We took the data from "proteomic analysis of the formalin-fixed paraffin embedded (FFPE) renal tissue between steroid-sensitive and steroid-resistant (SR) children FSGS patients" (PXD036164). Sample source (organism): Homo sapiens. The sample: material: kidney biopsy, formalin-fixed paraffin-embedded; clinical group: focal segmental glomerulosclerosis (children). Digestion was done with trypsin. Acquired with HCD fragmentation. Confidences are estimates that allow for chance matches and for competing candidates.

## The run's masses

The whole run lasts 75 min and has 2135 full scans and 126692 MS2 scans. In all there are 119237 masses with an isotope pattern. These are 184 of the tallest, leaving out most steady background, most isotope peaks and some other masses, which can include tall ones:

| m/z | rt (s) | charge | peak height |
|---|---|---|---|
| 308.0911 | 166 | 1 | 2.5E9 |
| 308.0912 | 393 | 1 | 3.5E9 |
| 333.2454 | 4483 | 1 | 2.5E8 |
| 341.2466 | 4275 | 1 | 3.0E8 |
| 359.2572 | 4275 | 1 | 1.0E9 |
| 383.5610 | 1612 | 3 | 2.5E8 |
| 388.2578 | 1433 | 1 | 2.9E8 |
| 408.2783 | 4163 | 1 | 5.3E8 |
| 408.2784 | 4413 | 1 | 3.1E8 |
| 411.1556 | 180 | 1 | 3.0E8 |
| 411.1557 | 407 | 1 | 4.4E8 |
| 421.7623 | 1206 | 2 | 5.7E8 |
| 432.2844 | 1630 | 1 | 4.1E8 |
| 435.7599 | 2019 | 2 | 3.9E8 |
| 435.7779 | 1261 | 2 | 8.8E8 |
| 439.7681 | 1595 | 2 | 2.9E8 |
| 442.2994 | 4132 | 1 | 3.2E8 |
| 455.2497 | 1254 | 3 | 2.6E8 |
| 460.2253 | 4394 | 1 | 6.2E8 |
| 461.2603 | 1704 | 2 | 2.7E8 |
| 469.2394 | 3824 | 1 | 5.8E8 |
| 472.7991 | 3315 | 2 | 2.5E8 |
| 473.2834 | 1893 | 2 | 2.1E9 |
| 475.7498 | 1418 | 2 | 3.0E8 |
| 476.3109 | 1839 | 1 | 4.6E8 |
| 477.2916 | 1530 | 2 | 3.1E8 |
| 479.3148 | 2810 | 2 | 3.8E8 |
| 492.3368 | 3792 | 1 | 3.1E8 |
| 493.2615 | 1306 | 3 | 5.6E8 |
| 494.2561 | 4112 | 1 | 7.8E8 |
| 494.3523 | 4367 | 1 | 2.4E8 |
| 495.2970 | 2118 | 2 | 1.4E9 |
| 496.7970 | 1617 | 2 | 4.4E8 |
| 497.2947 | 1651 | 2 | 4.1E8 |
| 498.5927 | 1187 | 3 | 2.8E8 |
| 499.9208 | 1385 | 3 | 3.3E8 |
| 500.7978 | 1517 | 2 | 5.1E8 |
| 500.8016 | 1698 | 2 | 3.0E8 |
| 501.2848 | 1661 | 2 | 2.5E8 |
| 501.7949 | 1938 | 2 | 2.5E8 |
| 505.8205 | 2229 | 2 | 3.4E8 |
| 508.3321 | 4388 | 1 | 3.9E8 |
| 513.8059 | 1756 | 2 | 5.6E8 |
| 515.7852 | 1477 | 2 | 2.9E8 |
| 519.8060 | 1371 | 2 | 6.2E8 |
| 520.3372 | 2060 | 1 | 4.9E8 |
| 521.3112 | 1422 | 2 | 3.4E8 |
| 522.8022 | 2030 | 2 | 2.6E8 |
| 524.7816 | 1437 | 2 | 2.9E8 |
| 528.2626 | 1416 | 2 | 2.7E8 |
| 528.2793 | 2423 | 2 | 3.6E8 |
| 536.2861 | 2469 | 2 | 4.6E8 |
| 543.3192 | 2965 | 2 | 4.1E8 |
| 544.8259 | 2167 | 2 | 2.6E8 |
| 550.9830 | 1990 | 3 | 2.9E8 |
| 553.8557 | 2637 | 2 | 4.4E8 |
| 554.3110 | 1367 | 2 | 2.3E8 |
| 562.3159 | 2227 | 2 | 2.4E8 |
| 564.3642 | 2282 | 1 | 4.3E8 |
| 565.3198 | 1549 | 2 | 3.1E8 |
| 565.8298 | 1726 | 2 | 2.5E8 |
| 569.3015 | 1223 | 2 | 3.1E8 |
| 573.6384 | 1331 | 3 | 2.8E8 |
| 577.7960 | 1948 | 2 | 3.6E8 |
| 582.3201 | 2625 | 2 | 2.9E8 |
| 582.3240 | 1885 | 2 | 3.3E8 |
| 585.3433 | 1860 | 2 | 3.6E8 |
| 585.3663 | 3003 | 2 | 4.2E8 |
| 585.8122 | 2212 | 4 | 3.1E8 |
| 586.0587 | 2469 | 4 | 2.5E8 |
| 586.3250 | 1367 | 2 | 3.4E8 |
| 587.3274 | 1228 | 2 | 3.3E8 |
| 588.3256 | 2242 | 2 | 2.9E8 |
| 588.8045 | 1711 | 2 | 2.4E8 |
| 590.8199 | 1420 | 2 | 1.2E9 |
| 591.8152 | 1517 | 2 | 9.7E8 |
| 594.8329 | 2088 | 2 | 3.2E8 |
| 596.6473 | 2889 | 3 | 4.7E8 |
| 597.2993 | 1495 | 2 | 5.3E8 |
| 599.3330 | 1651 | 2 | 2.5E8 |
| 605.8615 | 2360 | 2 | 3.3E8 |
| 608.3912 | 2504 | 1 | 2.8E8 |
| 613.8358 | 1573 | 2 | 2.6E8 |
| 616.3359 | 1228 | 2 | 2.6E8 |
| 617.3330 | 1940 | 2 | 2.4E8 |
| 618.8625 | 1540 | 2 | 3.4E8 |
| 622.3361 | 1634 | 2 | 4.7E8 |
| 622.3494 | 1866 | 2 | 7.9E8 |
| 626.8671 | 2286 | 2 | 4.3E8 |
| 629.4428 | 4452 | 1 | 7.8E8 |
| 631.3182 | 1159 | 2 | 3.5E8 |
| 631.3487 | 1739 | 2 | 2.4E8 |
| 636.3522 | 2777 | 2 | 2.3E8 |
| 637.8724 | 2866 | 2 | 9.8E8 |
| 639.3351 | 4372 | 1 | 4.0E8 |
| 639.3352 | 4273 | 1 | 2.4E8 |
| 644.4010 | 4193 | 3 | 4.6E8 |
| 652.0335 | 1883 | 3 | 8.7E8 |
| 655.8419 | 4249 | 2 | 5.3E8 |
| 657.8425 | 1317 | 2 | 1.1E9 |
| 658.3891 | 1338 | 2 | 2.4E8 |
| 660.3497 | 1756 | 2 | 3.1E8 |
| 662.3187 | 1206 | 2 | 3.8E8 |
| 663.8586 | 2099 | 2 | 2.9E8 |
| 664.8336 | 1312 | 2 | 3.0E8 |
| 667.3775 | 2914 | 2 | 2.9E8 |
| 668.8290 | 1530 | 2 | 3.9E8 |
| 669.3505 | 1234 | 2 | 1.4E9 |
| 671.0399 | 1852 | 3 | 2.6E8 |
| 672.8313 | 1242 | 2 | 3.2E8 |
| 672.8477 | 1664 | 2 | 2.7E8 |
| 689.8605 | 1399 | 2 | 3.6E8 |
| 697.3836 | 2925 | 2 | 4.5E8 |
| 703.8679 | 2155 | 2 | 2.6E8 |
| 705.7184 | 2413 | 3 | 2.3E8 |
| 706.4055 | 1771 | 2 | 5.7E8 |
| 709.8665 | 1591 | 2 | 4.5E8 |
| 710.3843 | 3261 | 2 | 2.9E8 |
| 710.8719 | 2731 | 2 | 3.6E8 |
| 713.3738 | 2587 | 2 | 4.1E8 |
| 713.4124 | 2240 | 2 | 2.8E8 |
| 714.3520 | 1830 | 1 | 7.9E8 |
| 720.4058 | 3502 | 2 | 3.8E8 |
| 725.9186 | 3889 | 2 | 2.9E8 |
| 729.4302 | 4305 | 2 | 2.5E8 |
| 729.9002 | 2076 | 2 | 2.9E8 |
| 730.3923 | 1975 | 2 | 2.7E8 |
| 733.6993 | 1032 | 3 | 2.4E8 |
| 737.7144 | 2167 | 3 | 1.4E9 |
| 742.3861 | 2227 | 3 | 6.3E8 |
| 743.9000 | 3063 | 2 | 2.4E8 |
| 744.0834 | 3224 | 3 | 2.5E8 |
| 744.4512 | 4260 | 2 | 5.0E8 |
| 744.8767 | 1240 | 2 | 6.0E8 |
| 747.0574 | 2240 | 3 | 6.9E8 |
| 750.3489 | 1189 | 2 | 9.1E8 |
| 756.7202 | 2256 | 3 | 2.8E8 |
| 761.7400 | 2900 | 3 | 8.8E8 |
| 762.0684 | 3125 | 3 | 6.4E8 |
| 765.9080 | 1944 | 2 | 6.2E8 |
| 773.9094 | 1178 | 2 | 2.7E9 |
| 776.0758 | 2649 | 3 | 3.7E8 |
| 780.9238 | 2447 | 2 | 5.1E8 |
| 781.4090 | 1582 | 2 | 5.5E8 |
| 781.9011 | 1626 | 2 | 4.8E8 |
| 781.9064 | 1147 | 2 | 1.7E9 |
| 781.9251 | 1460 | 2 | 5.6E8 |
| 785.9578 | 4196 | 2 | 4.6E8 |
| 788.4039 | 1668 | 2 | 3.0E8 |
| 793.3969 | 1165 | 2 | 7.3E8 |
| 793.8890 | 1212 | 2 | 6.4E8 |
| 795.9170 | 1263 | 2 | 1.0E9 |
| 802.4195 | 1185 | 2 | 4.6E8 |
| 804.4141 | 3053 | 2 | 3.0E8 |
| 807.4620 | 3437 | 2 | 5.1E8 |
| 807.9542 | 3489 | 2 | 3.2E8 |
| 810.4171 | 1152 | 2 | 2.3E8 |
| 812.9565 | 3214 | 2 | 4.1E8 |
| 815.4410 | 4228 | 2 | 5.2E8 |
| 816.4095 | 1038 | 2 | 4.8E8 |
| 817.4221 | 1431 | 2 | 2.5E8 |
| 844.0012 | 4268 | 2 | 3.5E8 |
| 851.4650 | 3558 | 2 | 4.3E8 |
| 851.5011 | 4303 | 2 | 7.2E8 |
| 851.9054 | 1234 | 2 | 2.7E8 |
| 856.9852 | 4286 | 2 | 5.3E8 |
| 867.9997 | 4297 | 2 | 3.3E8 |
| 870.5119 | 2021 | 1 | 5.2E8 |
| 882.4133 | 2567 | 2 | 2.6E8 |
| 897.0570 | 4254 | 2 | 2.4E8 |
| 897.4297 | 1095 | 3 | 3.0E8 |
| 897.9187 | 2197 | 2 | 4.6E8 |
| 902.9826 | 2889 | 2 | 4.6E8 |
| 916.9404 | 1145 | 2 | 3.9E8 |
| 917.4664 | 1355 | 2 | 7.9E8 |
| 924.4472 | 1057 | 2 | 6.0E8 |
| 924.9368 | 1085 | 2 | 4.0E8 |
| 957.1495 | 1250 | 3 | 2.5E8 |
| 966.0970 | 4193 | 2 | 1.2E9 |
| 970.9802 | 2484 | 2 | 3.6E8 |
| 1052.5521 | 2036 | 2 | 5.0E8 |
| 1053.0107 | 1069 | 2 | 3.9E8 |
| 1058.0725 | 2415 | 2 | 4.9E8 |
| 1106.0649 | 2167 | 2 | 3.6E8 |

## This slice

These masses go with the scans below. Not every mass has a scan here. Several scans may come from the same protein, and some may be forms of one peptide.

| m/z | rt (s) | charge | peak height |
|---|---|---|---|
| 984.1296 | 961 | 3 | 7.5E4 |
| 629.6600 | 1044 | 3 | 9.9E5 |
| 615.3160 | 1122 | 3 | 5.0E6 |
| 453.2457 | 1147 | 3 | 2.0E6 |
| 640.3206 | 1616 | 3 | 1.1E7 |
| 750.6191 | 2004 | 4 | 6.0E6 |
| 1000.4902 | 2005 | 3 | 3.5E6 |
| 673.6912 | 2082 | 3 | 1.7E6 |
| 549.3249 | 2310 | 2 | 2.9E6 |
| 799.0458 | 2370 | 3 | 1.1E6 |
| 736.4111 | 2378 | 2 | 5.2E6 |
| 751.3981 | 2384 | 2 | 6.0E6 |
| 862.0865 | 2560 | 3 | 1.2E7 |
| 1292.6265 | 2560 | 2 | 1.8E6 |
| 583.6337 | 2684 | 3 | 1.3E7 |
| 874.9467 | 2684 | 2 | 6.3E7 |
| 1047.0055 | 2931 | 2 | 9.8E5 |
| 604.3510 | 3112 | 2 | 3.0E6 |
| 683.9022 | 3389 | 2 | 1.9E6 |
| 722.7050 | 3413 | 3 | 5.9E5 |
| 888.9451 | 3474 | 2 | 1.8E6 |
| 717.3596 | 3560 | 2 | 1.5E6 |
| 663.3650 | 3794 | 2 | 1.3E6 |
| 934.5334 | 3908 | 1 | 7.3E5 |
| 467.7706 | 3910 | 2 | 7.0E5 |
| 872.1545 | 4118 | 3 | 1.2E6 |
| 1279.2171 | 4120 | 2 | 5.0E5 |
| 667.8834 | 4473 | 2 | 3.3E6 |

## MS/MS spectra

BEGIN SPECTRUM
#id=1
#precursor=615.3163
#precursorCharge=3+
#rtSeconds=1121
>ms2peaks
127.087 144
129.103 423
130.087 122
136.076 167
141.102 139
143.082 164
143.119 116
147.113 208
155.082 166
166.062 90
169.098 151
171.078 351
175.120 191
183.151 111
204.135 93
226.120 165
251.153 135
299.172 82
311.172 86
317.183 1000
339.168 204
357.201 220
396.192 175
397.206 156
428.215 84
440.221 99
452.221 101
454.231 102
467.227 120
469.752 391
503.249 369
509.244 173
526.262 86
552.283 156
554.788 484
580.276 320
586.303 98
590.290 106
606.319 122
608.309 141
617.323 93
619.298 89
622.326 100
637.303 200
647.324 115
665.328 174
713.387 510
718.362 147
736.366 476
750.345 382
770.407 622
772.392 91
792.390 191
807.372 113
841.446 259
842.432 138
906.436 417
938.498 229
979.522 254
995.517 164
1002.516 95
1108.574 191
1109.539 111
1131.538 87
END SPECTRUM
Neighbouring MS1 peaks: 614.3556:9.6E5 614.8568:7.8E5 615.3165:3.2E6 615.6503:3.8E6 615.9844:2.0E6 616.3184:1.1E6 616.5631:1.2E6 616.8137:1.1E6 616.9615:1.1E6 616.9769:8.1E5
First choice: VGP[+15.9949]P[+15.9949]GPAGAP[+15.9949]GPAGPLGEP[+15.9949]GK [possible, 50%]; else VGPP[+15.9949]GP[+15.9949]AGAP[+15.9949]GPAGPLGEP[+15.9949]GK [unlikely, 20%]
The peaks do not settle the modification site.
Protein: Collagen alpha-2(V) chain (COL5A2, P05997), if the peptide is right
Peak annotations (best match): int GP-CO 127.087 | a2 129.103 | y1-NH3 130.087 | int PA-CO 141.102 | int GP[+15.9949]-CO 143.082 | y1 147.113 | int GP 155.082 | int PA 169.098 | int GP[+15.9949] 171.078 | y2 204.135 | int GPA 226.120 | y3-H2O 299.172 | y3 317.183 | int P[+15.9949]GPA 339.168 | y7++ 357.201 | int P[+15.9949]GPAG 396.192 | y4-H2O 428.215 | b5 440.221 | int P[+15.9949]GPAGA 467.227 | y10++ 469.752 | y5 503.249 | y12++ 554.788 | b7-H2O 590.290 | b7 608.309 | b8-H2O 647.324 | b8 665.328 | y7 713.387 | b9-H2O 718.362 | b9 736.366 | y8 770.407 | y9 841.446 | b11 906.436 | y10 938.498 | y11 995.517 | y12 1108.574 | b14 1131.538

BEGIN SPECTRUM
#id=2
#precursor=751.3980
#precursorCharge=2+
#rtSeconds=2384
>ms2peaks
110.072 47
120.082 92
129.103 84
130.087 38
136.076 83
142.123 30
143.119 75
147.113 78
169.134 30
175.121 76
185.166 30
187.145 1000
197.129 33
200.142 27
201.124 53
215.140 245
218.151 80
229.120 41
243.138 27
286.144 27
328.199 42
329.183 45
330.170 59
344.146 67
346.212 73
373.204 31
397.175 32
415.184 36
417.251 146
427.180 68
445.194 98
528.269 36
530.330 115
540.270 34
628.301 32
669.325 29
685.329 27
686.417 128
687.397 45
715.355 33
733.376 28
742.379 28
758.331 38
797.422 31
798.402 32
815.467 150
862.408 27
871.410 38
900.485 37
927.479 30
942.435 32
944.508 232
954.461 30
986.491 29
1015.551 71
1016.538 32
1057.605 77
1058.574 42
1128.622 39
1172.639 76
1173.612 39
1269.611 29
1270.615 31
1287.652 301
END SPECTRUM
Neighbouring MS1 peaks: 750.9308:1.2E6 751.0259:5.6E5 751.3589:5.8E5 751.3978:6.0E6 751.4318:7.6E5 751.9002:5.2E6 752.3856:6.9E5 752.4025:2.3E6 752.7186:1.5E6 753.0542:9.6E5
First choice: TIDDLEEK[+27.9949]LAQAK [probable, 90%]
Protein: Tropomyosin alpha-4 chain (TPM4, P67936)
Peak annotations: y1-H2O 129.103 | y1-NH3 130.087 | y1 147.113 | a2 187.145 | b2-H2O 197.129 | y2-H2O 200.142 | y2-NH3 201.124 | b2 215.140 | y2 218.151 | int ID 229.120 | int LE 243.138 | int EK[+27.9949] 286.144 | y3-H2O 328.199 | y3-NH3 329.183 | b3 330.170 | int IDD 344.146 | y3 346.212 | int EEK[+27.9949]-H2O 397.175 | int EEK[+27.9949] 415.184 | y4 417.251 | b4-H2O 427.180 | b4 445.194 | int LEEK[+27.9949] 528.269 | y5 530.330 | b5-H2O 540.270 | b12-H2O++ 669.325 | y6 686.417 | parent-H2O++ 742.379 | y7 815.467 | y8-NH3 927.479 | y8 944.508 | b8-H2O 954.461 | y9 1057.605 | y10 1172.639 | y11-H2O 1269.611 | y11-NH3 1270.615 | y11 1287.652

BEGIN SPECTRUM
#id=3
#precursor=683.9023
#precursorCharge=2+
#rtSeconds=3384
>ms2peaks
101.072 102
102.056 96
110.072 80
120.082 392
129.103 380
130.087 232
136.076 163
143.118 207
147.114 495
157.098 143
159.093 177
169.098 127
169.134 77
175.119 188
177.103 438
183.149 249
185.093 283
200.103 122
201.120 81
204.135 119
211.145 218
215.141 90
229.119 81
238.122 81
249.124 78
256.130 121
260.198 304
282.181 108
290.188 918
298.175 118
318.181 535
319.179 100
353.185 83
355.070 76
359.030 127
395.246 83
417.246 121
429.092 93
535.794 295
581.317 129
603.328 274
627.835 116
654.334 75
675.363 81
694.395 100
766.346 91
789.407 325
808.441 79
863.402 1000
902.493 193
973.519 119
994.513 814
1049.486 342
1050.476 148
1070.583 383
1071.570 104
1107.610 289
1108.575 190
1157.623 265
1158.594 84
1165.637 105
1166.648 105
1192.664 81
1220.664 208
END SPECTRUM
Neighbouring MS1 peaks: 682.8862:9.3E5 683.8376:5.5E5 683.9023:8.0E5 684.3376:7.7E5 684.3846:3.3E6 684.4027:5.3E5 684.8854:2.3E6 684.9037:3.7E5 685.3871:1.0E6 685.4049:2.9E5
First choice: [+27.9949]-RPIWINADILK [possible, 40%]
Protein: Protein FAM151A (FAM151A, Q8WW52), if the peptide is right
Peak annotations: y1-H2O 129.103 | y1-NH3 130.087 | y1 147.114 | Imm-W 159.093 | y2 260.198 | b3 395.246 | b4 581.317 | b5 694.395 | b6 808.441 | b8 994.513 | b9 1107.610 | b10 1220.664

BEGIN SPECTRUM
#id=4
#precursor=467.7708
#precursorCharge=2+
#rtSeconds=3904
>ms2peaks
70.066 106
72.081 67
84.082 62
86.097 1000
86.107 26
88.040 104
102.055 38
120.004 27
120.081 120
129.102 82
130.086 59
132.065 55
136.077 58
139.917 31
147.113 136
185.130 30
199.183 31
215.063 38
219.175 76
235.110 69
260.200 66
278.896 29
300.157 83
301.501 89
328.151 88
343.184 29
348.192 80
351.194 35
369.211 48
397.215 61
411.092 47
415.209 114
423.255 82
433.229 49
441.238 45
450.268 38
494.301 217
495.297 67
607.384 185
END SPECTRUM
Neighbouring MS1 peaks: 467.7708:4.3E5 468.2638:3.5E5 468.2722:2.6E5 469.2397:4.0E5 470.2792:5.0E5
First choice: [+27.9949]-ADLIAYLK [probable, 85%]
Protein: Cytochrome c (CYCS, P99999)
Peak annotations: Imm-K-NH3 84.082 | Imm-L/I 86.097 | Imm-D 88.040 | y1-H2O 129.102 | y1-NH3 130.086 | Imm-Y 136.077 | y1 147.113 | int IA 185.130 | b2 215.063 | int AY 235.110 | y2 260.200 | a3 300.157 | b3 328.151 | int IAY 348.192 | y3 423.255 | b4 441.238 | y4 494.301 | y5 607.384

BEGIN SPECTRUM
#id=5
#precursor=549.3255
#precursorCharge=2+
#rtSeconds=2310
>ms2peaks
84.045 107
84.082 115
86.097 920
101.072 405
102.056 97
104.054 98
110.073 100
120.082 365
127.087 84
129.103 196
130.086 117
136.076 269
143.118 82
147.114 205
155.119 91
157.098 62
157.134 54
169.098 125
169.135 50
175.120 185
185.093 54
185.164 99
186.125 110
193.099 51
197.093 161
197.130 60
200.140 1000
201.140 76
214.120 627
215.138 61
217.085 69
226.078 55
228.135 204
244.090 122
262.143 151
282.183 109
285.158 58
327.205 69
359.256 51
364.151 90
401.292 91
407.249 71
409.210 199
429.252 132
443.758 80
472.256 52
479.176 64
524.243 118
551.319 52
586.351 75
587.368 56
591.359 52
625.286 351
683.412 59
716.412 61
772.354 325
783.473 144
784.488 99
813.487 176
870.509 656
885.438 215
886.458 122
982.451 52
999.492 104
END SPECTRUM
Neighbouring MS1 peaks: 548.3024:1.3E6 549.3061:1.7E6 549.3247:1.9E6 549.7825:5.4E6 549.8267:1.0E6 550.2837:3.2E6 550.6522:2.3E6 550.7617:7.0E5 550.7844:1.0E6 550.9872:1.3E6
First choice: [+57.0215]-AVGPSLDLLR [unlikely, 25%]
Protein: Protein FAM151A (FAM151A, Q8WW52), if the peptide is right
Peak annotations: Imm-L/I 86.097 | a1 101.072 | y1 175.120 | a2 200.140 | b2 228.135 | b3 285.158 | y3 401.292 | y7++ 407.249 | y7 813.487 | y8 870.509

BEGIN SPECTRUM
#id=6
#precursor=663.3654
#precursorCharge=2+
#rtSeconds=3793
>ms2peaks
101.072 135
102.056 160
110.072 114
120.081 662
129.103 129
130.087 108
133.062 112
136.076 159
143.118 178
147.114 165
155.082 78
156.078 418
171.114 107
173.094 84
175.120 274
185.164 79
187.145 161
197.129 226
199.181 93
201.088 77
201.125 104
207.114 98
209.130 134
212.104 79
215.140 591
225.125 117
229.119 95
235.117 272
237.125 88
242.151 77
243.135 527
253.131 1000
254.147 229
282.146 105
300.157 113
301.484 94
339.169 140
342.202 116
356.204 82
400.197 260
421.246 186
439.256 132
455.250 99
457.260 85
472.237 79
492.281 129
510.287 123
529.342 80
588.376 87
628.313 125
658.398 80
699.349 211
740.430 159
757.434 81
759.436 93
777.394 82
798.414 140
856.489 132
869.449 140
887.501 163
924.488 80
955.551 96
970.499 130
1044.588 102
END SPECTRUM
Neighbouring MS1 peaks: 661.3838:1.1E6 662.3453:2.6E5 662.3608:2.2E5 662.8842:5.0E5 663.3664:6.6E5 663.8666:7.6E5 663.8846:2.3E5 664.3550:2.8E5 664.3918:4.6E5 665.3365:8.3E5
First choice: ELLTAVAEVFPH [confident, 99%]
Protein: Protein FAM151A (FAM151A, Q8WW52)
Peak annotations: a1 102.056 | Imm-H 110.072 | Imm-F 120.081 | int AV-CO 143.118 | int TA-H2O 155.082 | y1 156.078 | int AV 171.114 | int TA 173.094 | int AE 201.088 | int EV-CO 201.125 | a2 215.140 | b2-H2O 225.125 | int EV 229.119 | int AVA 242.151 | b2 243.135 | y2 253.131 | int VAE-H2O 282.146 | int VAE 300.157 | y3 400.197 | b4-H2O 439.256 | b4 457.260 | b5-H2O 510.287 | y5 628.313 | y6 699.349 | y7 798.414 | y8 869.449 | y9 970.499

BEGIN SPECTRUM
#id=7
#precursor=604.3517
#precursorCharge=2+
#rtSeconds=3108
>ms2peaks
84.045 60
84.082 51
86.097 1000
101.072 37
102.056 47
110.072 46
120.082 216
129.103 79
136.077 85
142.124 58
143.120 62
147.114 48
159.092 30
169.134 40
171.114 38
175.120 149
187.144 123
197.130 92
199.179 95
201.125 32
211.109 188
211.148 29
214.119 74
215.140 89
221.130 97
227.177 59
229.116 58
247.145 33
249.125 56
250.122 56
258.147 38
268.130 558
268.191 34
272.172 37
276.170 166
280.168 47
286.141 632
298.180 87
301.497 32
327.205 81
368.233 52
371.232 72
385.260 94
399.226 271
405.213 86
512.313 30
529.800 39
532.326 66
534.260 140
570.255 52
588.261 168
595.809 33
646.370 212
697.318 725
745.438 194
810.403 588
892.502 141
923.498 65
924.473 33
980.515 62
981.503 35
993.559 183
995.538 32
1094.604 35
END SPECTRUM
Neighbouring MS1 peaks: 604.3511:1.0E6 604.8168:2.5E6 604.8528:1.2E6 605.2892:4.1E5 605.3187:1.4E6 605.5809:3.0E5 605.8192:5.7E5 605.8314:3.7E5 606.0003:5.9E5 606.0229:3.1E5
First choice: LTTFVNFPLR [confident, 99%]
Protein: Ubiquitin carboxyl-terminal hydrolase 2 (USP2, O75604)
Peak annotations: Imm-L/I 86.097 | Imm-F 120.082 | y1 175.120 | a2 187.144 | b2-H2O 197.130 | b2 215.140 | b3-H2O 298.180 | y3-NH3 368.233 | y3 385.260 | y4 532.326 | y5 646.370 | y6 745.438 | y7 892.502 | y8 993.559 | y9 1094.604

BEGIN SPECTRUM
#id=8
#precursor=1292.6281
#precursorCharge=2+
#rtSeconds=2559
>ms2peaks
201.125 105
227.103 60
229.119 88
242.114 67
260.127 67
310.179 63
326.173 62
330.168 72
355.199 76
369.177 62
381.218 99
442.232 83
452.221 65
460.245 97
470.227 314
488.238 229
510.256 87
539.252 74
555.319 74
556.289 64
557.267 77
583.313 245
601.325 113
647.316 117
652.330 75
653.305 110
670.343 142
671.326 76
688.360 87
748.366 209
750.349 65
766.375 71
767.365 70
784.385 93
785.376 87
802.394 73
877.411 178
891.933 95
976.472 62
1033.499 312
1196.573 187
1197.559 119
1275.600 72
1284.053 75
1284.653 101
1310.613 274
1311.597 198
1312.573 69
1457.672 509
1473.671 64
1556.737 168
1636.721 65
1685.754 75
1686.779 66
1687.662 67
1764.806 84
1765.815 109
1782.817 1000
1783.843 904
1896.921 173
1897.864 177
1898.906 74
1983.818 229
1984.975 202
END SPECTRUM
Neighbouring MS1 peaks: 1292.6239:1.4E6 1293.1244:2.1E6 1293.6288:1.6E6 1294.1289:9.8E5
First choice: DITGTLSNPEVFNYGVETHEAYK [confident, 99%]
Protein: Ribosyldihydronicotinamide dehydrogenase [quinone] (NQO2, P16083)
Peak annotations: a2 201.125 | int PE 227.103 | b2 229.119 | int TGT-H2O 242.114 | int TGT 260.127 | y2 310.179 | int PEV 326.173 | b3 330.168 | b4-H2O 369.177 | y3 381.218 | a5 460.245 | b5-H2O 470.227 | b5 488.238 | y4 510.256 | b6-H2O 583.313 | b6 601.325 | y5 647.316 | b7-H2O 670.343 | b7 688.360 | y6 748.366 | int PEVFNY 750.349 | b8-H2O 784.385 | b8-NH3 785.376 | b8 802.394 | y7 877.411 | y15++ 891.933 | y8 976.472 | y9 1033.499 | y10 1196.573 | y11 1310.613 | y12 1457.672 | y13 1556.737 | y14 1685.754 | y15-H2O 1764.806 | y15-NH3 1765.815 | y15 1782.817

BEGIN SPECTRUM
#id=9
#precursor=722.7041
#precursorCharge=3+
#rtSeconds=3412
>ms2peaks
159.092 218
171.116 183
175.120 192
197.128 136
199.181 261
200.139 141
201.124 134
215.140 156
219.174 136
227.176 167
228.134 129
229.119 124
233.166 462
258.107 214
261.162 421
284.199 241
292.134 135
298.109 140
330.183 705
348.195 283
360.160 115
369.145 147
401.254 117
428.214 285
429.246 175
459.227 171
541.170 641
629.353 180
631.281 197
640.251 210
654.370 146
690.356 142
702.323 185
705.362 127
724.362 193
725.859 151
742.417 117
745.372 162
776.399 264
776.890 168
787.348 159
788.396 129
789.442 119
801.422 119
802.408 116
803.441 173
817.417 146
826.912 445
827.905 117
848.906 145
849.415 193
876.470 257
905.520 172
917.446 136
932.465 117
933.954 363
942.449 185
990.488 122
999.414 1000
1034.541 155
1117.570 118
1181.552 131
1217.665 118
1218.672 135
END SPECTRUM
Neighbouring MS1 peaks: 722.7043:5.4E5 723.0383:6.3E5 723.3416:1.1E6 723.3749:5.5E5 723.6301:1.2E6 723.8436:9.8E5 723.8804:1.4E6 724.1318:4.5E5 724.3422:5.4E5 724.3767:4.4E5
First choice: GIIWGEDTLM[+15.9949]EYLENPK[+14.0157]K [unlikely, 20%]; else GIIWGEDTLM[+15.9949]EYLE[+14.0157]NPKK [unlikely, 10%]
The peaks do not settle the modification site.
Protein: Cytochrome c (CYCS, P99999), if the peptide is right
Peak annotations (best match): Imm-W 159.092 | b2 171.116 | b3 284.199 | y5 629.353 | y14++ 848.906 | y7 905.520 | y8 1034.541

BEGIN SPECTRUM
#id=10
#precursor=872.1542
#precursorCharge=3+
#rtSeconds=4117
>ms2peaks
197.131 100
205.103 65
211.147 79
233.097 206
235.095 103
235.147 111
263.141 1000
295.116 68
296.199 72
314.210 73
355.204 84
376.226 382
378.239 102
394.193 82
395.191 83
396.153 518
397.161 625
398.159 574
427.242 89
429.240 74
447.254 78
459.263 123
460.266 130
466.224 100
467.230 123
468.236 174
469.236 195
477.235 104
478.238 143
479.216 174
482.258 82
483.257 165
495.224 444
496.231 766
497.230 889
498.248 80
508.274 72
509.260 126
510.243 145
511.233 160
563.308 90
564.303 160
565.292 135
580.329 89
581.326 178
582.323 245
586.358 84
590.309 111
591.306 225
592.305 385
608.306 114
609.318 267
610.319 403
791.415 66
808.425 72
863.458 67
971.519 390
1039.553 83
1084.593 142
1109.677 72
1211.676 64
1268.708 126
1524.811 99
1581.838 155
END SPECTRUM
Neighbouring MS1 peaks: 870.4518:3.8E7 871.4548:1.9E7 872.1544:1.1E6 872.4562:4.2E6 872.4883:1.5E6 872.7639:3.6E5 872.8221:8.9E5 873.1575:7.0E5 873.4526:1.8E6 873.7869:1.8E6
First choice: not identified

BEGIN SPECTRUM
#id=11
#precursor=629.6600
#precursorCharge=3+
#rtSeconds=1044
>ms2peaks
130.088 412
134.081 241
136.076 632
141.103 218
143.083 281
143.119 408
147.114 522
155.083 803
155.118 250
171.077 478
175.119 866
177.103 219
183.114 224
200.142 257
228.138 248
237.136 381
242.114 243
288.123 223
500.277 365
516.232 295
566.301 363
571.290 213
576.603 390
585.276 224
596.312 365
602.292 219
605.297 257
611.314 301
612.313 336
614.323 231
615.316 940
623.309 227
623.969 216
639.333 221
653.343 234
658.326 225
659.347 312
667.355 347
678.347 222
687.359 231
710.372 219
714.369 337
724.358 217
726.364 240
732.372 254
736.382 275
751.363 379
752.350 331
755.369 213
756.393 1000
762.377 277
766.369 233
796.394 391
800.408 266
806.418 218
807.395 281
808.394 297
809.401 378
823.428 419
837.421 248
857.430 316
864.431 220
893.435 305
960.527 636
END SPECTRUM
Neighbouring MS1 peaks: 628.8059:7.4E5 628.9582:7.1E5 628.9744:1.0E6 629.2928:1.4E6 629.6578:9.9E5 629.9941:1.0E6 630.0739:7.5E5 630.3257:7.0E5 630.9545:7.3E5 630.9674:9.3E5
First choice: [+57.0215]-TEAGHLAGTVHPQLQDR [unlikely, 35%]
Protein: N-acyl-aromatic-L-amino acid amidohydrolase (carboxylate-forming) (ACY3, Q96HD9), if the peptide is right
Peak annotations: y1 175.119 | b2 288.123 | y11++ 611.314 | parent-NH3+++ 623.969 | y5 659.347 | b14-H2O++ 726.364 | y13++ 736.382 | y6 756.393 | y15++ 800.408 | y7 893.435

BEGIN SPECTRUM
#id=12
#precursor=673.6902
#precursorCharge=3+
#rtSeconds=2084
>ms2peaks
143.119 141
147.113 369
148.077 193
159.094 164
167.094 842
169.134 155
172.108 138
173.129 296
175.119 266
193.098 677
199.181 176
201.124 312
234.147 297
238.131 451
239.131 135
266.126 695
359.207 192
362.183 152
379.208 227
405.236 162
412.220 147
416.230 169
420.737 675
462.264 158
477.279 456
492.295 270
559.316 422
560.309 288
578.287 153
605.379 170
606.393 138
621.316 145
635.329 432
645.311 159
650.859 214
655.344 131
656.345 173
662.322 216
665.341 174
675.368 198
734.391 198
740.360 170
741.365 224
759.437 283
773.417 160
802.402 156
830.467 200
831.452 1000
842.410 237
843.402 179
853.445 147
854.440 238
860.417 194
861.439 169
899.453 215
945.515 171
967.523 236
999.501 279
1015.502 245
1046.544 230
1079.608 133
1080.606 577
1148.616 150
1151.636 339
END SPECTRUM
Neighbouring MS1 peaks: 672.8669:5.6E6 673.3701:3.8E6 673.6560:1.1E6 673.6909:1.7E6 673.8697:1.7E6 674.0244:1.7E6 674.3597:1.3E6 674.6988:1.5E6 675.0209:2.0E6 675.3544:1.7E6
First choice: QK[+14.0157]EFDPTITDASLSLPSR [possible, 50%]; else QKE[+14.0157]FDPTITDASLSLPSR [unlikely, 20%]; else QKEFD[+14.0157]PTITDASLSLPSR [unlikely, 15%]
The peaks do not settle the modification site.
Protein: Caldesmon (CALD1, Q05682)
Peak annotations (best match): y1 175.119 | y3 359.207 | y5 559.316 | b5 662.322 | b6-H2O 741.365 | y7 759.437 | y8 830.467 | b7-H2O 842.410 | b7-NH3 843.402 | b7 860.417 | y9 945.515 | y10 1046.544

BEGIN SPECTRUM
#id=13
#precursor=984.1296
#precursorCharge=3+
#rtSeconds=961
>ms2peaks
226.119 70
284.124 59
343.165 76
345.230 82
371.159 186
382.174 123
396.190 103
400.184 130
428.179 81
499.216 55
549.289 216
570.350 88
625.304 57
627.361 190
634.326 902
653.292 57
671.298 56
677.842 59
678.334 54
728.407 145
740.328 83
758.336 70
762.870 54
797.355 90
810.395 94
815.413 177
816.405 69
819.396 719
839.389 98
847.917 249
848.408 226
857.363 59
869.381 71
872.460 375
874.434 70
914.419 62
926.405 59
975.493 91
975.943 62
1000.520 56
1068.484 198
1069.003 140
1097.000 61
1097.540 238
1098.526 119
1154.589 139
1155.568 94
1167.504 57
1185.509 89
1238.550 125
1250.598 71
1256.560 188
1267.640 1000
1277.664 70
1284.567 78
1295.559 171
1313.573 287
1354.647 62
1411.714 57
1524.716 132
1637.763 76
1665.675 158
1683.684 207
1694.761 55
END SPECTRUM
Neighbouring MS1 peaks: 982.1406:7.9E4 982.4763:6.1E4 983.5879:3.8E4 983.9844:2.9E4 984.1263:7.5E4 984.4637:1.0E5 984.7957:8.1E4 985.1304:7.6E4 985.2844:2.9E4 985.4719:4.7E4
First choice: GPTGSP[+15.9949]GTSGP[+15.9949]P[+15.9949]GSAGP[+15.9949]P[+15.9949]GSP[+15.9949]GPQGSTGPQGIR [likely, 70%]
Protein: Collagen alpha-2(V) chain (COL5A2, P05997), if the peptide is right
Peak annotations: int PQ 226.119 | int GP[+15.9949]P[+15.9949] 284.124 | y3 345.230 | int SGP[+15.9949]P[+15.9949] 371.159 | b5-H2O 382.174 | int P[+15.9949]GPQ 396.190 | b5 400.184 | int P[+15.9949]GSP[+15.9949]G 428.179 | int P[+15.9949]P[+15.9949]GSAG 499.216 | y11++ 549.289 | y6 627.361 | y13++ 634.326 | b8-H2O 653.292 | b8 671.298 | y14++ 677.842 | y7 728.407 | b9-H2O 740.328 | b9 758.336 | y16++ 762.870 | b10-H2O 797.355 | y17-H2O++ 810.395 | y17++ 819.396 | y18-NH3++ 839.389 | y18++ 847.917 | y9 872.460 | y19-H2O++ 874.434 | y10 1000.520 | y23++ 1068.484 | y24++ 1097.000 | y12 1154.589 | b14-H2O 1167.504 | b14 1185.509 | b15-H2O 1238.550 | y13-NH3 1250.598 | b15 1256.560 | y13 1267.640 | b16-H2O 1295.559 | b16 1313.573 | y14 1354.647 | y15 1411.714 | y16 1524.716 | y17 1637.763 | b20-H2O 1665.675 | b20 1683.684

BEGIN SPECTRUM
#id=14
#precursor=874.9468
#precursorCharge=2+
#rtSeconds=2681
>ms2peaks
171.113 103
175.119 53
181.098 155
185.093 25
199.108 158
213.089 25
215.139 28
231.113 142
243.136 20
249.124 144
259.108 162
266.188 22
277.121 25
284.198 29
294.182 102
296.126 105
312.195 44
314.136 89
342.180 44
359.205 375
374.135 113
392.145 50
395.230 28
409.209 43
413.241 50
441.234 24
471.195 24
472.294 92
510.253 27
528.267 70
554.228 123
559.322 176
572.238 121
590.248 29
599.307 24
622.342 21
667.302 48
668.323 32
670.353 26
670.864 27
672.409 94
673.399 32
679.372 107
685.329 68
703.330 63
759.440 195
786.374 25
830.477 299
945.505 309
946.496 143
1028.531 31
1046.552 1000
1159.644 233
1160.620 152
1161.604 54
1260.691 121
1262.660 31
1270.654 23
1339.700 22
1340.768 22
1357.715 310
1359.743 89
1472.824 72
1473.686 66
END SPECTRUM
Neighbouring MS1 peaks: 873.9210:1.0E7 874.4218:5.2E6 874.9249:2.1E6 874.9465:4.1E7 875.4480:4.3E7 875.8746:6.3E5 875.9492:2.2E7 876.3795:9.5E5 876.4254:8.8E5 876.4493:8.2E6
First choice: EFDPTITDASLSLPSR [confident, 99%]
Protein: Caldesmon (CALD1, Q05682)
Peak annotations: int PT-CO 171.113 | y1 175.119 | int PT-H2O 181.098 | int PS 185.093 | int PT 199.108 | int DP 213.089 | int TI 215.139 | a2 249.124 | b2-H2O 259.108 | b2 277.121 | int PTI-H2O 294.182 | int DPT-H2O 296.126 | int PTI 312.195 | int DPT 314.136 | y3-NH3 342.180 | y3 359.205 | b3-H2O 374.135 | b3 392.145 | int PTIT 413.241 | b4-H2O 471.195 | y4 472.294 | int PTITD 528.267 | y5 559.322 | b5-H2O 572.238 | b5 590.248 | int PTITDA 599.307 | y12-NH3++ 622.342 | y13-NH3++ 670.864 | y6 672.409 | y13++ 679.372 | b6-H2O 685.329 | b6 703.330 | y7 759.440 | b7-H2O 786.374 | y8 830.477 | y9 945.505 | y10-H2O 1028.531 | y10 1046.552 | y11 1159.644 | y12 1260.691 | y13 1357.715

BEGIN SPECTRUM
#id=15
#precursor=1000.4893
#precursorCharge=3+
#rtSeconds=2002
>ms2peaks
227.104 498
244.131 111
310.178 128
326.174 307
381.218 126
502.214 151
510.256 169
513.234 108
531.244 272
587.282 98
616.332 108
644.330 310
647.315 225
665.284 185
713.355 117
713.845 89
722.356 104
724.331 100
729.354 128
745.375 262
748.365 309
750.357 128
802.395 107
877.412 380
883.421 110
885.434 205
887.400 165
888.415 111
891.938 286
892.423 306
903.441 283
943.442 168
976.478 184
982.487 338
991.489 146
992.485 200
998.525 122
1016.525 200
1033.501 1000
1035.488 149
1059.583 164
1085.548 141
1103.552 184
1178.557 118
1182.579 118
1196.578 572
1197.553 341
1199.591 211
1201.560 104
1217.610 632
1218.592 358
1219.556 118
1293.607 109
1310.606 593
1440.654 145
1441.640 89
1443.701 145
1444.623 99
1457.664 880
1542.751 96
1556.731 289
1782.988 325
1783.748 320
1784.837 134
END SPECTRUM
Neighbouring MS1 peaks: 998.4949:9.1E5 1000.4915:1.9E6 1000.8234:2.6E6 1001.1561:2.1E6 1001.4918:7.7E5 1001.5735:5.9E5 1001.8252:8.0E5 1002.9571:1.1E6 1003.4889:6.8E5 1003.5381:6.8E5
Relative to scan 8, this peptide measures about 415.20 Da heavier. Recurring here: that scan's y7, y8, y9, y10, y11, y12, y13 and y15++. Shifted by that mass: scan 8's b2 to 644.330 (b6 here), b3 to 745.375 (b7 here), b5 to 903.441 (b9 here), b6 to 1016.525 (b10 here), b7 to 1103.552 (b11 here).
First choice: ATDKDITGTLSNPEVFNYGVETHEAYK [confident, 99%]
Protein: Ribosyldihydronicotinamide dehydrogenase [quinone] (NQO2, P16083)
Peak annotations: int PE 227.104 | int DK 244.131 | y2 310.178 | int PEV 326.174 | y3 381.218 | y4 510.256 | b5-H2O 513.234 | b5 531.244 | int PEVFN 587.282 | a6 616.332 | b6 644.330 | y5 647.315 | b14-H2O++ 713.355 | b14-NH3++ 713.845 | b14++ 722.356 | b7 745.375 | y6 748.365 | b8 802.395 | y7 877.412 | y15-NH3++ 883.421 | b9-H2O 885.434 | y15++ 891.938 | b9 903.441 | y8 976.478 | b10-H2O 998.525 | b10 1016.525 | y9 1033.501 | b11-H2O 1085.548 | b11 1103.552 | y21++ 1178.557 | y10 1196.578 | b12-H2O 1199.591 | b12 1217.610 | y11 1310.606 | y12-NH3 1440.654 | b14 1443.701 | y12 1457.664 | b15 1542.751 | y13 1556.731

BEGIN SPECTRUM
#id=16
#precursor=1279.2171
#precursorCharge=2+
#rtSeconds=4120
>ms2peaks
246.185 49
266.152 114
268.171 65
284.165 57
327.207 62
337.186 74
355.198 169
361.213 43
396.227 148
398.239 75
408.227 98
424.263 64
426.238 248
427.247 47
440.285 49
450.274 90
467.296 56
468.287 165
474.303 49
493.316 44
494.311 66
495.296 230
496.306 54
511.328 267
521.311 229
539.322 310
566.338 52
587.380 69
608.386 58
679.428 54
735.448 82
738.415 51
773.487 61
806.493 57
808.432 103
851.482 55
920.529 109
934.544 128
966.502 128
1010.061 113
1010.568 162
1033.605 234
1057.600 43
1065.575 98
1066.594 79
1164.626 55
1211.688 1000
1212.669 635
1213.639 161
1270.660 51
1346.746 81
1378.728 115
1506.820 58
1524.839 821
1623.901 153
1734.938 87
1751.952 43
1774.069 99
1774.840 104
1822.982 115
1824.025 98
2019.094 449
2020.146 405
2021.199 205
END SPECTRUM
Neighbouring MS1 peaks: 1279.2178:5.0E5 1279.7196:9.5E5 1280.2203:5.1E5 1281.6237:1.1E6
First choice: APSVALPVAQVPTDPGHFSVLLDVK [confident, 99%]
Protein: Heat shock protein beta-6 (HSPB6, O14558)
Peak annotations: y2 246.185 | int PSV-H2O 266.152 | int PSV 284.165 | a4 327.207 | b4-H2O 337.186 | b4 355.198 | y3 361.213 | int PVAQ 396.227 | b5-H2O 408.227 | b5 426.238 | int PSVAL 468.287 | y4 474.303 | int PVAQV 495.296 | a6 511.328 | b6-H2O 521.311 | b6 539.322 | y5 587.380 | b8 735.448 | y7 773.487 | b9 806.493 | y8 920.529 | b10 934.544 | y19++ 1010.061 | y19++ iso1 1010.568 | b11 1033.605 | y9 1057.600 | y20++ 1066.594 | y11 1211.688 | b14 1346.746 | y14-H2O 1506.820 | y14 1524.839 | y15 1623.901 | y16-NH3 1734.938 | y16 1751.952 | y17 1822.982 | y19 2019.094

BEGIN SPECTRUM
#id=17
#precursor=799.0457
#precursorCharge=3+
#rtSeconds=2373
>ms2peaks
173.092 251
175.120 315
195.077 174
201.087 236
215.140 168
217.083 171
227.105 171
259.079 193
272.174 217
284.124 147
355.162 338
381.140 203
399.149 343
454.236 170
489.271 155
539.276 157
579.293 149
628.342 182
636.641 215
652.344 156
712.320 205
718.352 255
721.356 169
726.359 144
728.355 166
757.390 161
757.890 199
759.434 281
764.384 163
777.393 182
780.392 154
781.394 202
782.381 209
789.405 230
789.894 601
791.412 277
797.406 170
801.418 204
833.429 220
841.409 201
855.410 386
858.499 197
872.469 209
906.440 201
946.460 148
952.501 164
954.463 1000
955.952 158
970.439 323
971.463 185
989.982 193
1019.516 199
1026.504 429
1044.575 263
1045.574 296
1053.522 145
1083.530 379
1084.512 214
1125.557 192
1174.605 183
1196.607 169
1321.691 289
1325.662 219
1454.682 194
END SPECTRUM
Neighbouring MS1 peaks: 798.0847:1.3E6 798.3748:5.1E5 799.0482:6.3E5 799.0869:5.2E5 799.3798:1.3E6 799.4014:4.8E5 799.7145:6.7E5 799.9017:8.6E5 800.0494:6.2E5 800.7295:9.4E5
First choice: EATDAPEQVEEILDHSEQQAR [confident, 99%]
Protein: Doublecortin domain-containing protein 2 (DCDC2, Q9UHG0)
Peak annotations: a2 173.092 | y1 175.120 | b2 201.087 | b3-H2O 284.124 | int PEQ 355.162 | b4-H2O 399.149 | int PEQVEE 712.320 | y6 718.352 | y13++ 777.393 | y14++ 841.409 | y7 855.410 | y16++ 954.463 | y8 970.439 | y17++ 989.982 | y9 1083.530 | y10 1196.607 | y11 1325.662 | y12 1454.682

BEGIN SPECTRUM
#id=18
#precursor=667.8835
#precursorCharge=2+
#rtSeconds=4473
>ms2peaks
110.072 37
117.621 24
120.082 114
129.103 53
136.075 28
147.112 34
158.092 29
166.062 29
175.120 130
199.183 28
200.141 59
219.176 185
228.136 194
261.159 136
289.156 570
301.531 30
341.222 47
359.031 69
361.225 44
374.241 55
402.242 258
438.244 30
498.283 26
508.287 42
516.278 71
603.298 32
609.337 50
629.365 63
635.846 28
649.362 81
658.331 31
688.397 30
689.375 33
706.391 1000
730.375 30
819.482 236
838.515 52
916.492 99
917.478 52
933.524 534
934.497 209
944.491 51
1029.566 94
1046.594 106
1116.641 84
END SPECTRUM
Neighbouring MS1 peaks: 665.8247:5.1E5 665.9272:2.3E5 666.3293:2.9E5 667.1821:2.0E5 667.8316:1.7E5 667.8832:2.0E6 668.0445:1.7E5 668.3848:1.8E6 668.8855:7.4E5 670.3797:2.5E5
First choice: [+27.9949]-FILNLPTFSVR [probable, 85%]
Protein: Proteasome subunit beta type-2 (PSMB2, P49721)
Peak annotations: Imm-F 120.082 | y1-NH3 158.092 | y1 175.120 | int LN-CO 200.141 | int LN 228.136 | a2 261.159 | b2 289.156 | int ILN 341.222 | y3 361.225 | a3 374.241 | b3 402.242 | y4 508.287 | b4 516.278 | y5 609.337 | b5 629.365 | y6-NH3 689.375 | y6 706.391 | y7 819.482 | y8-NH3 916.492 | y8 933.524 | y9-NH3 1029.566 | y9 1046.594

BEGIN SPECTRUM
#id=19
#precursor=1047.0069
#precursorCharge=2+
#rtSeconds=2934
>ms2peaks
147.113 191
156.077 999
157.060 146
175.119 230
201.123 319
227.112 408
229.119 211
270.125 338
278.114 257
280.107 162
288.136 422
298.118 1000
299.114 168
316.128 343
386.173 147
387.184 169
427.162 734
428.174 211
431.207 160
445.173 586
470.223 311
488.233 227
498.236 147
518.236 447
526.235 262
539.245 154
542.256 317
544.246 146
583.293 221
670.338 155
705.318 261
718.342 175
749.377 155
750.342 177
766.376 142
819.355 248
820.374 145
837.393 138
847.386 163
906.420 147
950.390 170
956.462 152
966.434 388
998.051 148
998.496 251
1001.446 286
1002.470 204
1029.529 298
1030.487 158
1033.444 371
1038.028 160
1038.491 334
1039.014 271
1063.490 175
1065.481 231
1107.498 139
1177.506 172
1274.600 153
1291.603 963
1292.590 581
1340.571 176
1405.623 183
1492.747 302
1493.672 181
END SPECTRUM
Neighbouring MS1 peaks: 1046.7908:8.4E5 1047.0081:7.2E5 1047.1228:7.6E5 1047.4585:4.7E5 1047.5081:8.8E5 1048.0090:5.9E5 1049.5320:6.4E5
Against scan 8, this peptide measures about 491.24 Da lighter. Recurring here: scan 8's b2 and b5. Shifted by that mass: scan 8's y5 to 156.077 (y1 here), y7 to 386.173 (y3 here), y9 to 542.256 (y5 here), y10 to 705.318 (y6 here), y11 to 819.355 (y7 here).
First choice: DITGTLSNPEVFNYGVETH [confident, 99%]
Protein: Ribosyldihydronicotinamide dehydrogenase [quinone] (NQO2, P16083)
Peak annotations: y1 156.077 | a2 201.123 | b2 229.119 | y3 386.173 | b4 387.184 | int SNPE 428.174 | b5-H2O 470.223 | b5 488.233 | y5 542.256 | b7-H2O 670.338 | y6 705.318 | int PEVFNY 750.342 | y7 819.355 | y8 966.434 | parent-NH3++ 1038.491 | y9 1065.481 | y10-NH3 1177.506 | y11 1291.603 | y12 1405.623

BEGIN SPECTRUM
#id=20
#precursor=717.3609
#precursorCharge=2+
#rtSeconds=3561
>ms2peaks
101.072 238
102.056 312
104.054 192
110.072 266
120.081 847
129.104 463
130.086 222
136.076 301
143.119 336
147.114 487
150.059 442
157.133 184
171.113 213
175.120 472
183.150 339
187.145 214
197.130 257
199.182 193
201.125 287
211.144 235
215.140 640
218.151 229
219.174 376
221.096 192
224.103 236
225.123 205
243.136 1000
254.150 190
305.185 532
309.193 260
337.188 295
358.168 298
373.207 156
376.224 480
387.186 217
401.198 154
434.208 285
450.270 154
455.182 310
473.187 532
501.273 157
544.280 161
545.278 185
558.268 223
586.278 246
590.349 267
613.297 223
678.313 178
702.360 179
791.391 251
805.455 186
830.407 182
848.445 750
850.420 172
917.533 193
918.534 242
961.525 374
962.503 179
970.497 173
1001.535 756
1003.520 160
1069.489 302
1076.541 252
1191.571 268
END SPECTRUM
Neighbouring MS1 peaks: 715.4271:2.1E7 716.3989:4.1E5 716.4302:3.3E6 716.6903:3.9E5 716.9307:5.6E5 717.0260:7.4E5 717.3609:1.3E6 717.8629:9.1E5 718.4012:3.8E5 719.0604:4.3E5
First choice: [+27.9949]-TIDDLEETLASAK [probable, 85%]
Protein: a variant or close relative of Tropomyosin alpha-4 chain (TPM4, P67936)
Peak annotations: a1 102.056 | y1-H2O 129.104 | y1-NH3 130.086 | y1 147.114 | y2-NH3 201.125 | a2 215.140 | y2 218.151 | b2-H2O 225.123 | b2 243.136 | y3 305.185 | b3 358.168 | y4 376.224 | b4-H2O 455.182 | b4 473.187 | b5 586.278 | y6 590.349 | y7-NH3 702.360 | y8 848.445 | y9 961.525 | y10 1076.541 | y11 1191.571

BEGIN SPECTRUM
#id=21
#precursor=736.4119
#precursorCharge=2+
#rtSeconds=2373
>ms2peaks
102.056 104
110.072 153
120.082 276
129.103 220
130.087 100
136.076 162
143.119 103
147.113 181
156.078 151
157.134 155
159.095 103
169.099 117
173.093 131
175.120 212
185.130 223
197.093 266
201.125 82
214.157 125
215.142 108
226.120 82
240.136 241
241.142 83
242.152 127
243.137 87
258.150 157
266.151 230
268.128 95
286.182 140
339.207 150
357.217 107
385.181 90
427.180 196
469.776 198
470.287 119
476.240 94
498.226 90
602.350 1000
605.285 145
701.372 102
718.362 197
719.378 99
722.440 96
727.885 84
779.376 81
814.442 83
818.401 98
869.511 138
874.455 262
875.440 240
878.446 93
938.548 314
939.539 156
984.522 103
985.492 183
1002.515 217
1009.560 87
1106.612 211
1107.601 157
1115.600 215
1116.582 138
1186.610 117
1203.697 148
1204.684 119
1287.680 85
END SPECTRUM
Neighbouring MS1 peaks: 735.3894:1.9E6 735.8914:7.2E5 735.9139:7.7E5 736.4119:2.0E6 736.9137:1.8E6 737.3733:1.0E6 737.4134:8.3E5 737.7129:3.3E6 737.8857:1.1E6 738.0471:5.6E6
First choice: LATALQK[+27.9949]LEEAEK [probable, 90%]
Protein: Tropomyosin alpha-4 chain (TPM4, P67936) (or a close relative)
Peak annotations: Imm-E 102.056 | y1-H2O 129.103 | y1-NH3 130.087 | y1 147.113 | a2 157.134 | b2 185.130 | b3 286.182 | b4-H2O 339.207 | b4 357.217 | y4 476.240 | y5 605.285 | y6 718.362 | parent-NH3++ 727.885 | y7 874.455 | y8-NH3 985.492 | y8 1002.515 | b10-H2O 1107.601 | y9 1115.600 | y10 1186.610 | y11 1287.680

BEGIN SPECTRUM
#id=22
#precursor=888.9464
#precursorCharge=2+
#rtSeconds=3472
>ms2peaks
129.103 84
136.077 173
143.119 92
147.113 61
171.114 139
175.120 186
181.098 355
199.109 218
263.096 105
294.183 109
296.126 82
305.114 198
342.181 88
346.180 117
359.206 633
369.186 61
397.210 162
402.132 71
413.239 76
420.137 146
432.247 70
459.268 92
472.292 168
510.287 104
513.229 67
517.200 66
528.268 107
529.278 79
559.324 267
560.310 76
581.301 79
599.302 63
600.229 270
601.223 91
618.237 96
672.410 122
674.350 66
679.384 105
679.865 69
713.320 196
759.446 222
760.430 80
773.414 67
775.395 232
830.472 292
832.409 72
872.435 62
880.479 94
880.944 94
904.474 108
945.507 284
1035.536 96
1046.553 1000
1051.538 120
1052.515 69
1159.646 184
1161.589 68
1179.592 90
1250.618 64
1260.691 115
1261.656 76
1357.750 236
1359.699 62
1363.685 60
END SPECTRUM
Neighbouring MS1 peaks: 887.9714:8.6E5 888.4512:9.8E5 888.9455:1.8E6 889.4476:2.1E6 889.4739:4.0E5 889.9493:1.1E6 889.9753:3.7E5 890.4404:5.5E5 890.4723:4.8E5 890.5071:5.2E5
Against scan 14, this peptide measures about 28.00 Da heavier. The peaks in common include scan 14's y6, y7, y8, y9, y10, y11, y12 and y13++. Shifted by that mass: that scan's b2 to 305.114, b3 to 420.137, b5 to 618.237.
First choice: [+27.9949]-EFDPTITDASLSLPSR [probable, 85%]
Protein: Caldesmon (CALD1, Q05682)
Peak annotations: int PT-CO 171.114 | y1 175.120 | int PT-H2O 181.098 | int PT 199.109 | b2 305.114 | y3-NH3 342.181 | y3 359.206 | b3-H2O 402.132 | int PTIT 413.239 | b3 420.137 | y4 472.292 | b4 517.200 | int PTITD 528.268 | y5 559.324 | b5-H2O 600.229 | b5 618.237 | y6 672.410 | y13++ 679.384 | b6-H2O 713.320 | y7 759.446 | y8 830.472 | y9 945.507 | y10 1046.553 | y11 1159.646 | y12 1260.691 | y13 1357.750

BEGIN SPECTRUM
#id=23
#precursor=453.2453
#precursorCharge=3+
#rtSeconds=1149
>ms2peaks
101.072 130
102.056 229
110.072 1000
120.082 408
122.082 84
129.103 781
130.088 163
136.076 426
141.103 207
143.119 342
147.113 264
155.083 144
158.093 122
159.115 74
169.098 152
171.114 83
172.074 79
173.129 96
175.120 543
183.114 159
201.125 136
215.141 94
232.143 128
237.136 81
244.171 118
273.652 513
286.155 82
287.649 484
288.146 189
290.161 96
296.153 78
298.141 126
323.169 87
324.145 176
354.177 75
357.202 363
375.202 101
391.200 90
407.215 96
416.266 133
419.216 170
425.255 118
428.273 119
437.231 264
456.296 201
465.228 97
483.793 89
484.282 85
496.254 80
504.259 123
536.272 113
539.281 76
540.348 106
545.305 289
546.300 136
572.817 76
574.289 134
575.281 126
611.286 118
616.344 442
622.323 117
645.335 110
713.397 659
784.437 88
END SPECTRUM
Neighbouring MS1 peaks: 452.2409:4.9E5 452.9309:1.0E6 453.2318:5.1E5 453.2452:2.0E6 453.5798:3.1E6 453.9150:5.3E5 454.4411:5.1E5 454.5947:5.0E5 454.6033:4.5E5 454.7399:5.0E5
First choice: HWLHAPAELQR [confident, 99%]
Protein: N-acyl-aromatic-L-amino acid amidohydrolase (carboxylate-forming) (ACY3, Q96HD9)
Peak annotations: Imm-Q 101.072 | Imm-E 102.056 | Imm-H 110.072 | int AP-CO 141.103 | y1-NH3 158.093 | int AP 169.098 | y1 175.120 | y2-NH3 286.155 | b4++ 287.649 | a2 296.153 | int PAE 298.141 | b5++ 323.169 | b2 324.145 | y6++ 357.202 | b7++ 407.215 | y3 416.266 | b3-H2O 419.216 | b3 437.231 | int PAELQ 539.281 | y4 545.305 | a4 546.300 | b4 574.289 | y5 616.344 | b5 645.335 | y6 713.397 | y7 784.437

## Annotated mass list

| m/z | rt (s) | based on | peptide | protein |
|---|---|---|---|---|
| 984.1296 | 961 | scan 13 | GPTGSP[+15.9949]GTSGP[+15.9949]P[+15.9949]GSAGP[+15.9949]P[+15.9949]GSP[+15.9949]GPQGSTGPQGIR (uncertain) | COL5A2, if the peptide is right |
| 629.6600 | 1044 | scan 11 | [+57.0215]-TEAGHLAGTVHPQLQDR (only a guess) | ACY3, if the peptide is right |
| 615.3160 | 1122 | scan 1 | VGP[+15.9949]P[+15.9949]GPAGAP[+15.9949]GPAGPLGEP[+15.9949]GK (uncertain) | COL5A2, if the peptide is right |
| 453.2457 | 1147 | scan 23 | HWLHAPAELQR | ACY3 |
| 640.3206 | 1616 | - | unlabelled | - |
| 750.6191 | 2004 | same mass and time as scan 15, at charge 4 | ATDKDITGTLSNPEVFNYGVETHEAYK | NQO2 |
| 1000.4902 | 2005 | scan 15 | ATDKDITGTLSNPEVFNYGVETHEAYK | NQO2 |
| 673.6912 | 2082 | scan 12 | QK[+14.0157]EFDPTITDASLSLPSR (site uncertain) | CALD1 |
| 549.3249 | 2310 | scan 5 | [+57.0215]-AVGPSLDLLR (only a guess) | FAM151A, if the peptide is right |
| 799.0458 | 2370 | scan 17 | EATDAPEQVEEILDHSEQQAR | DCDC2 |
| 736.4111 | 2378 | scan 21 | LATALQK[+27.9949]LEEAEK | TPM4 (or a close relative) |
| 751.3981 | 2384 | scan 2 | TIDDLEEK[+27.9949]LAQAK | TPM4 |
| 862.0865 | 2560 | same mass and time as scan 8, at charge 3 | DITGTLSNPEVFNYGVETHEAYK | NQO2 |
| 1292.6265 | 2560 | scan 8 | DITGTLSNPEVFNYGVETHEAYK | NQO2 |
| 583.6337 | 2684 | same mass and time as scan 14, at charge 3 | EFDPTITDASLSLPSR | CALD1 |
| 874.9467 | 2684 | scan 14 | EFDPTITDASLSLPSR | CALD1 |
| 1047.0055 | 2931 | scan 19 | DITGTLSNPEVFNYGVETH | NQO2 |
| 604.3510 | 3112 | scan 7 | LTTFVNFPLR | USP2 |
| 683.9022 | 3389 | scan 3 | [+27.9949]-RPIWINADILK (only a guess) | FAM151A, if the peptide is right |
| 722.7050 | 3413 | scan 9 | GIIWGEDTLM[+15.9949]EYLENPK[+14.0157]K (only a guess) | CYCS, if the peptide is right |
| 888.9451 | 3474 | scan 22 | [+27.9949]-EFDPTITDASLSLPSR | CALD1 |
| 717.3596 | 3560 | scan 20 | [+27.9949]-TIDDLEETLASAK | a variant or close relative of TPM4 |
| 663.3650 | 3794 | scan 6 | ELLTAVAEVFPH | FAM151A |
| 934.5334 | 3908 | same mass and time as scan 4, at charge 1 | [+27.9949]-ADLIAYLK | CYCS |
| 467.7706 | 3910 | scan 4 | [+27.9949]-ADLIAYLK | CYCS |
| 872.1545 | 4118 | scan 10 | unlabelled | - |
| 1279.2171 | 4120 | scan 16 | APSVALPVAQVPTDPGHFSVLLDVK | HSPB6 |
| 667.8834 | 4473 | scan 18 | [+27.9949]-FILNLPTFSVR | PSMB2 |

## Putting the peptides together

- Scans 2, 20 and 21: 3 peptides of Tropomyosin alpha-4 chain (TPM4, P67936) or of its close relatives.
- Scans 8, 15 and 19: 3 peptides of Ribosyldihydronicotinamide dehydrogenase [quinone] (NQO2, P16083). These scans cover residues 51-77 of its 231 residues.
- Scans 12, 14 and 22: 2 peptides of Caldesmon (CALD1, Q05682). These scans cover residues 118-135 of its 793 residues.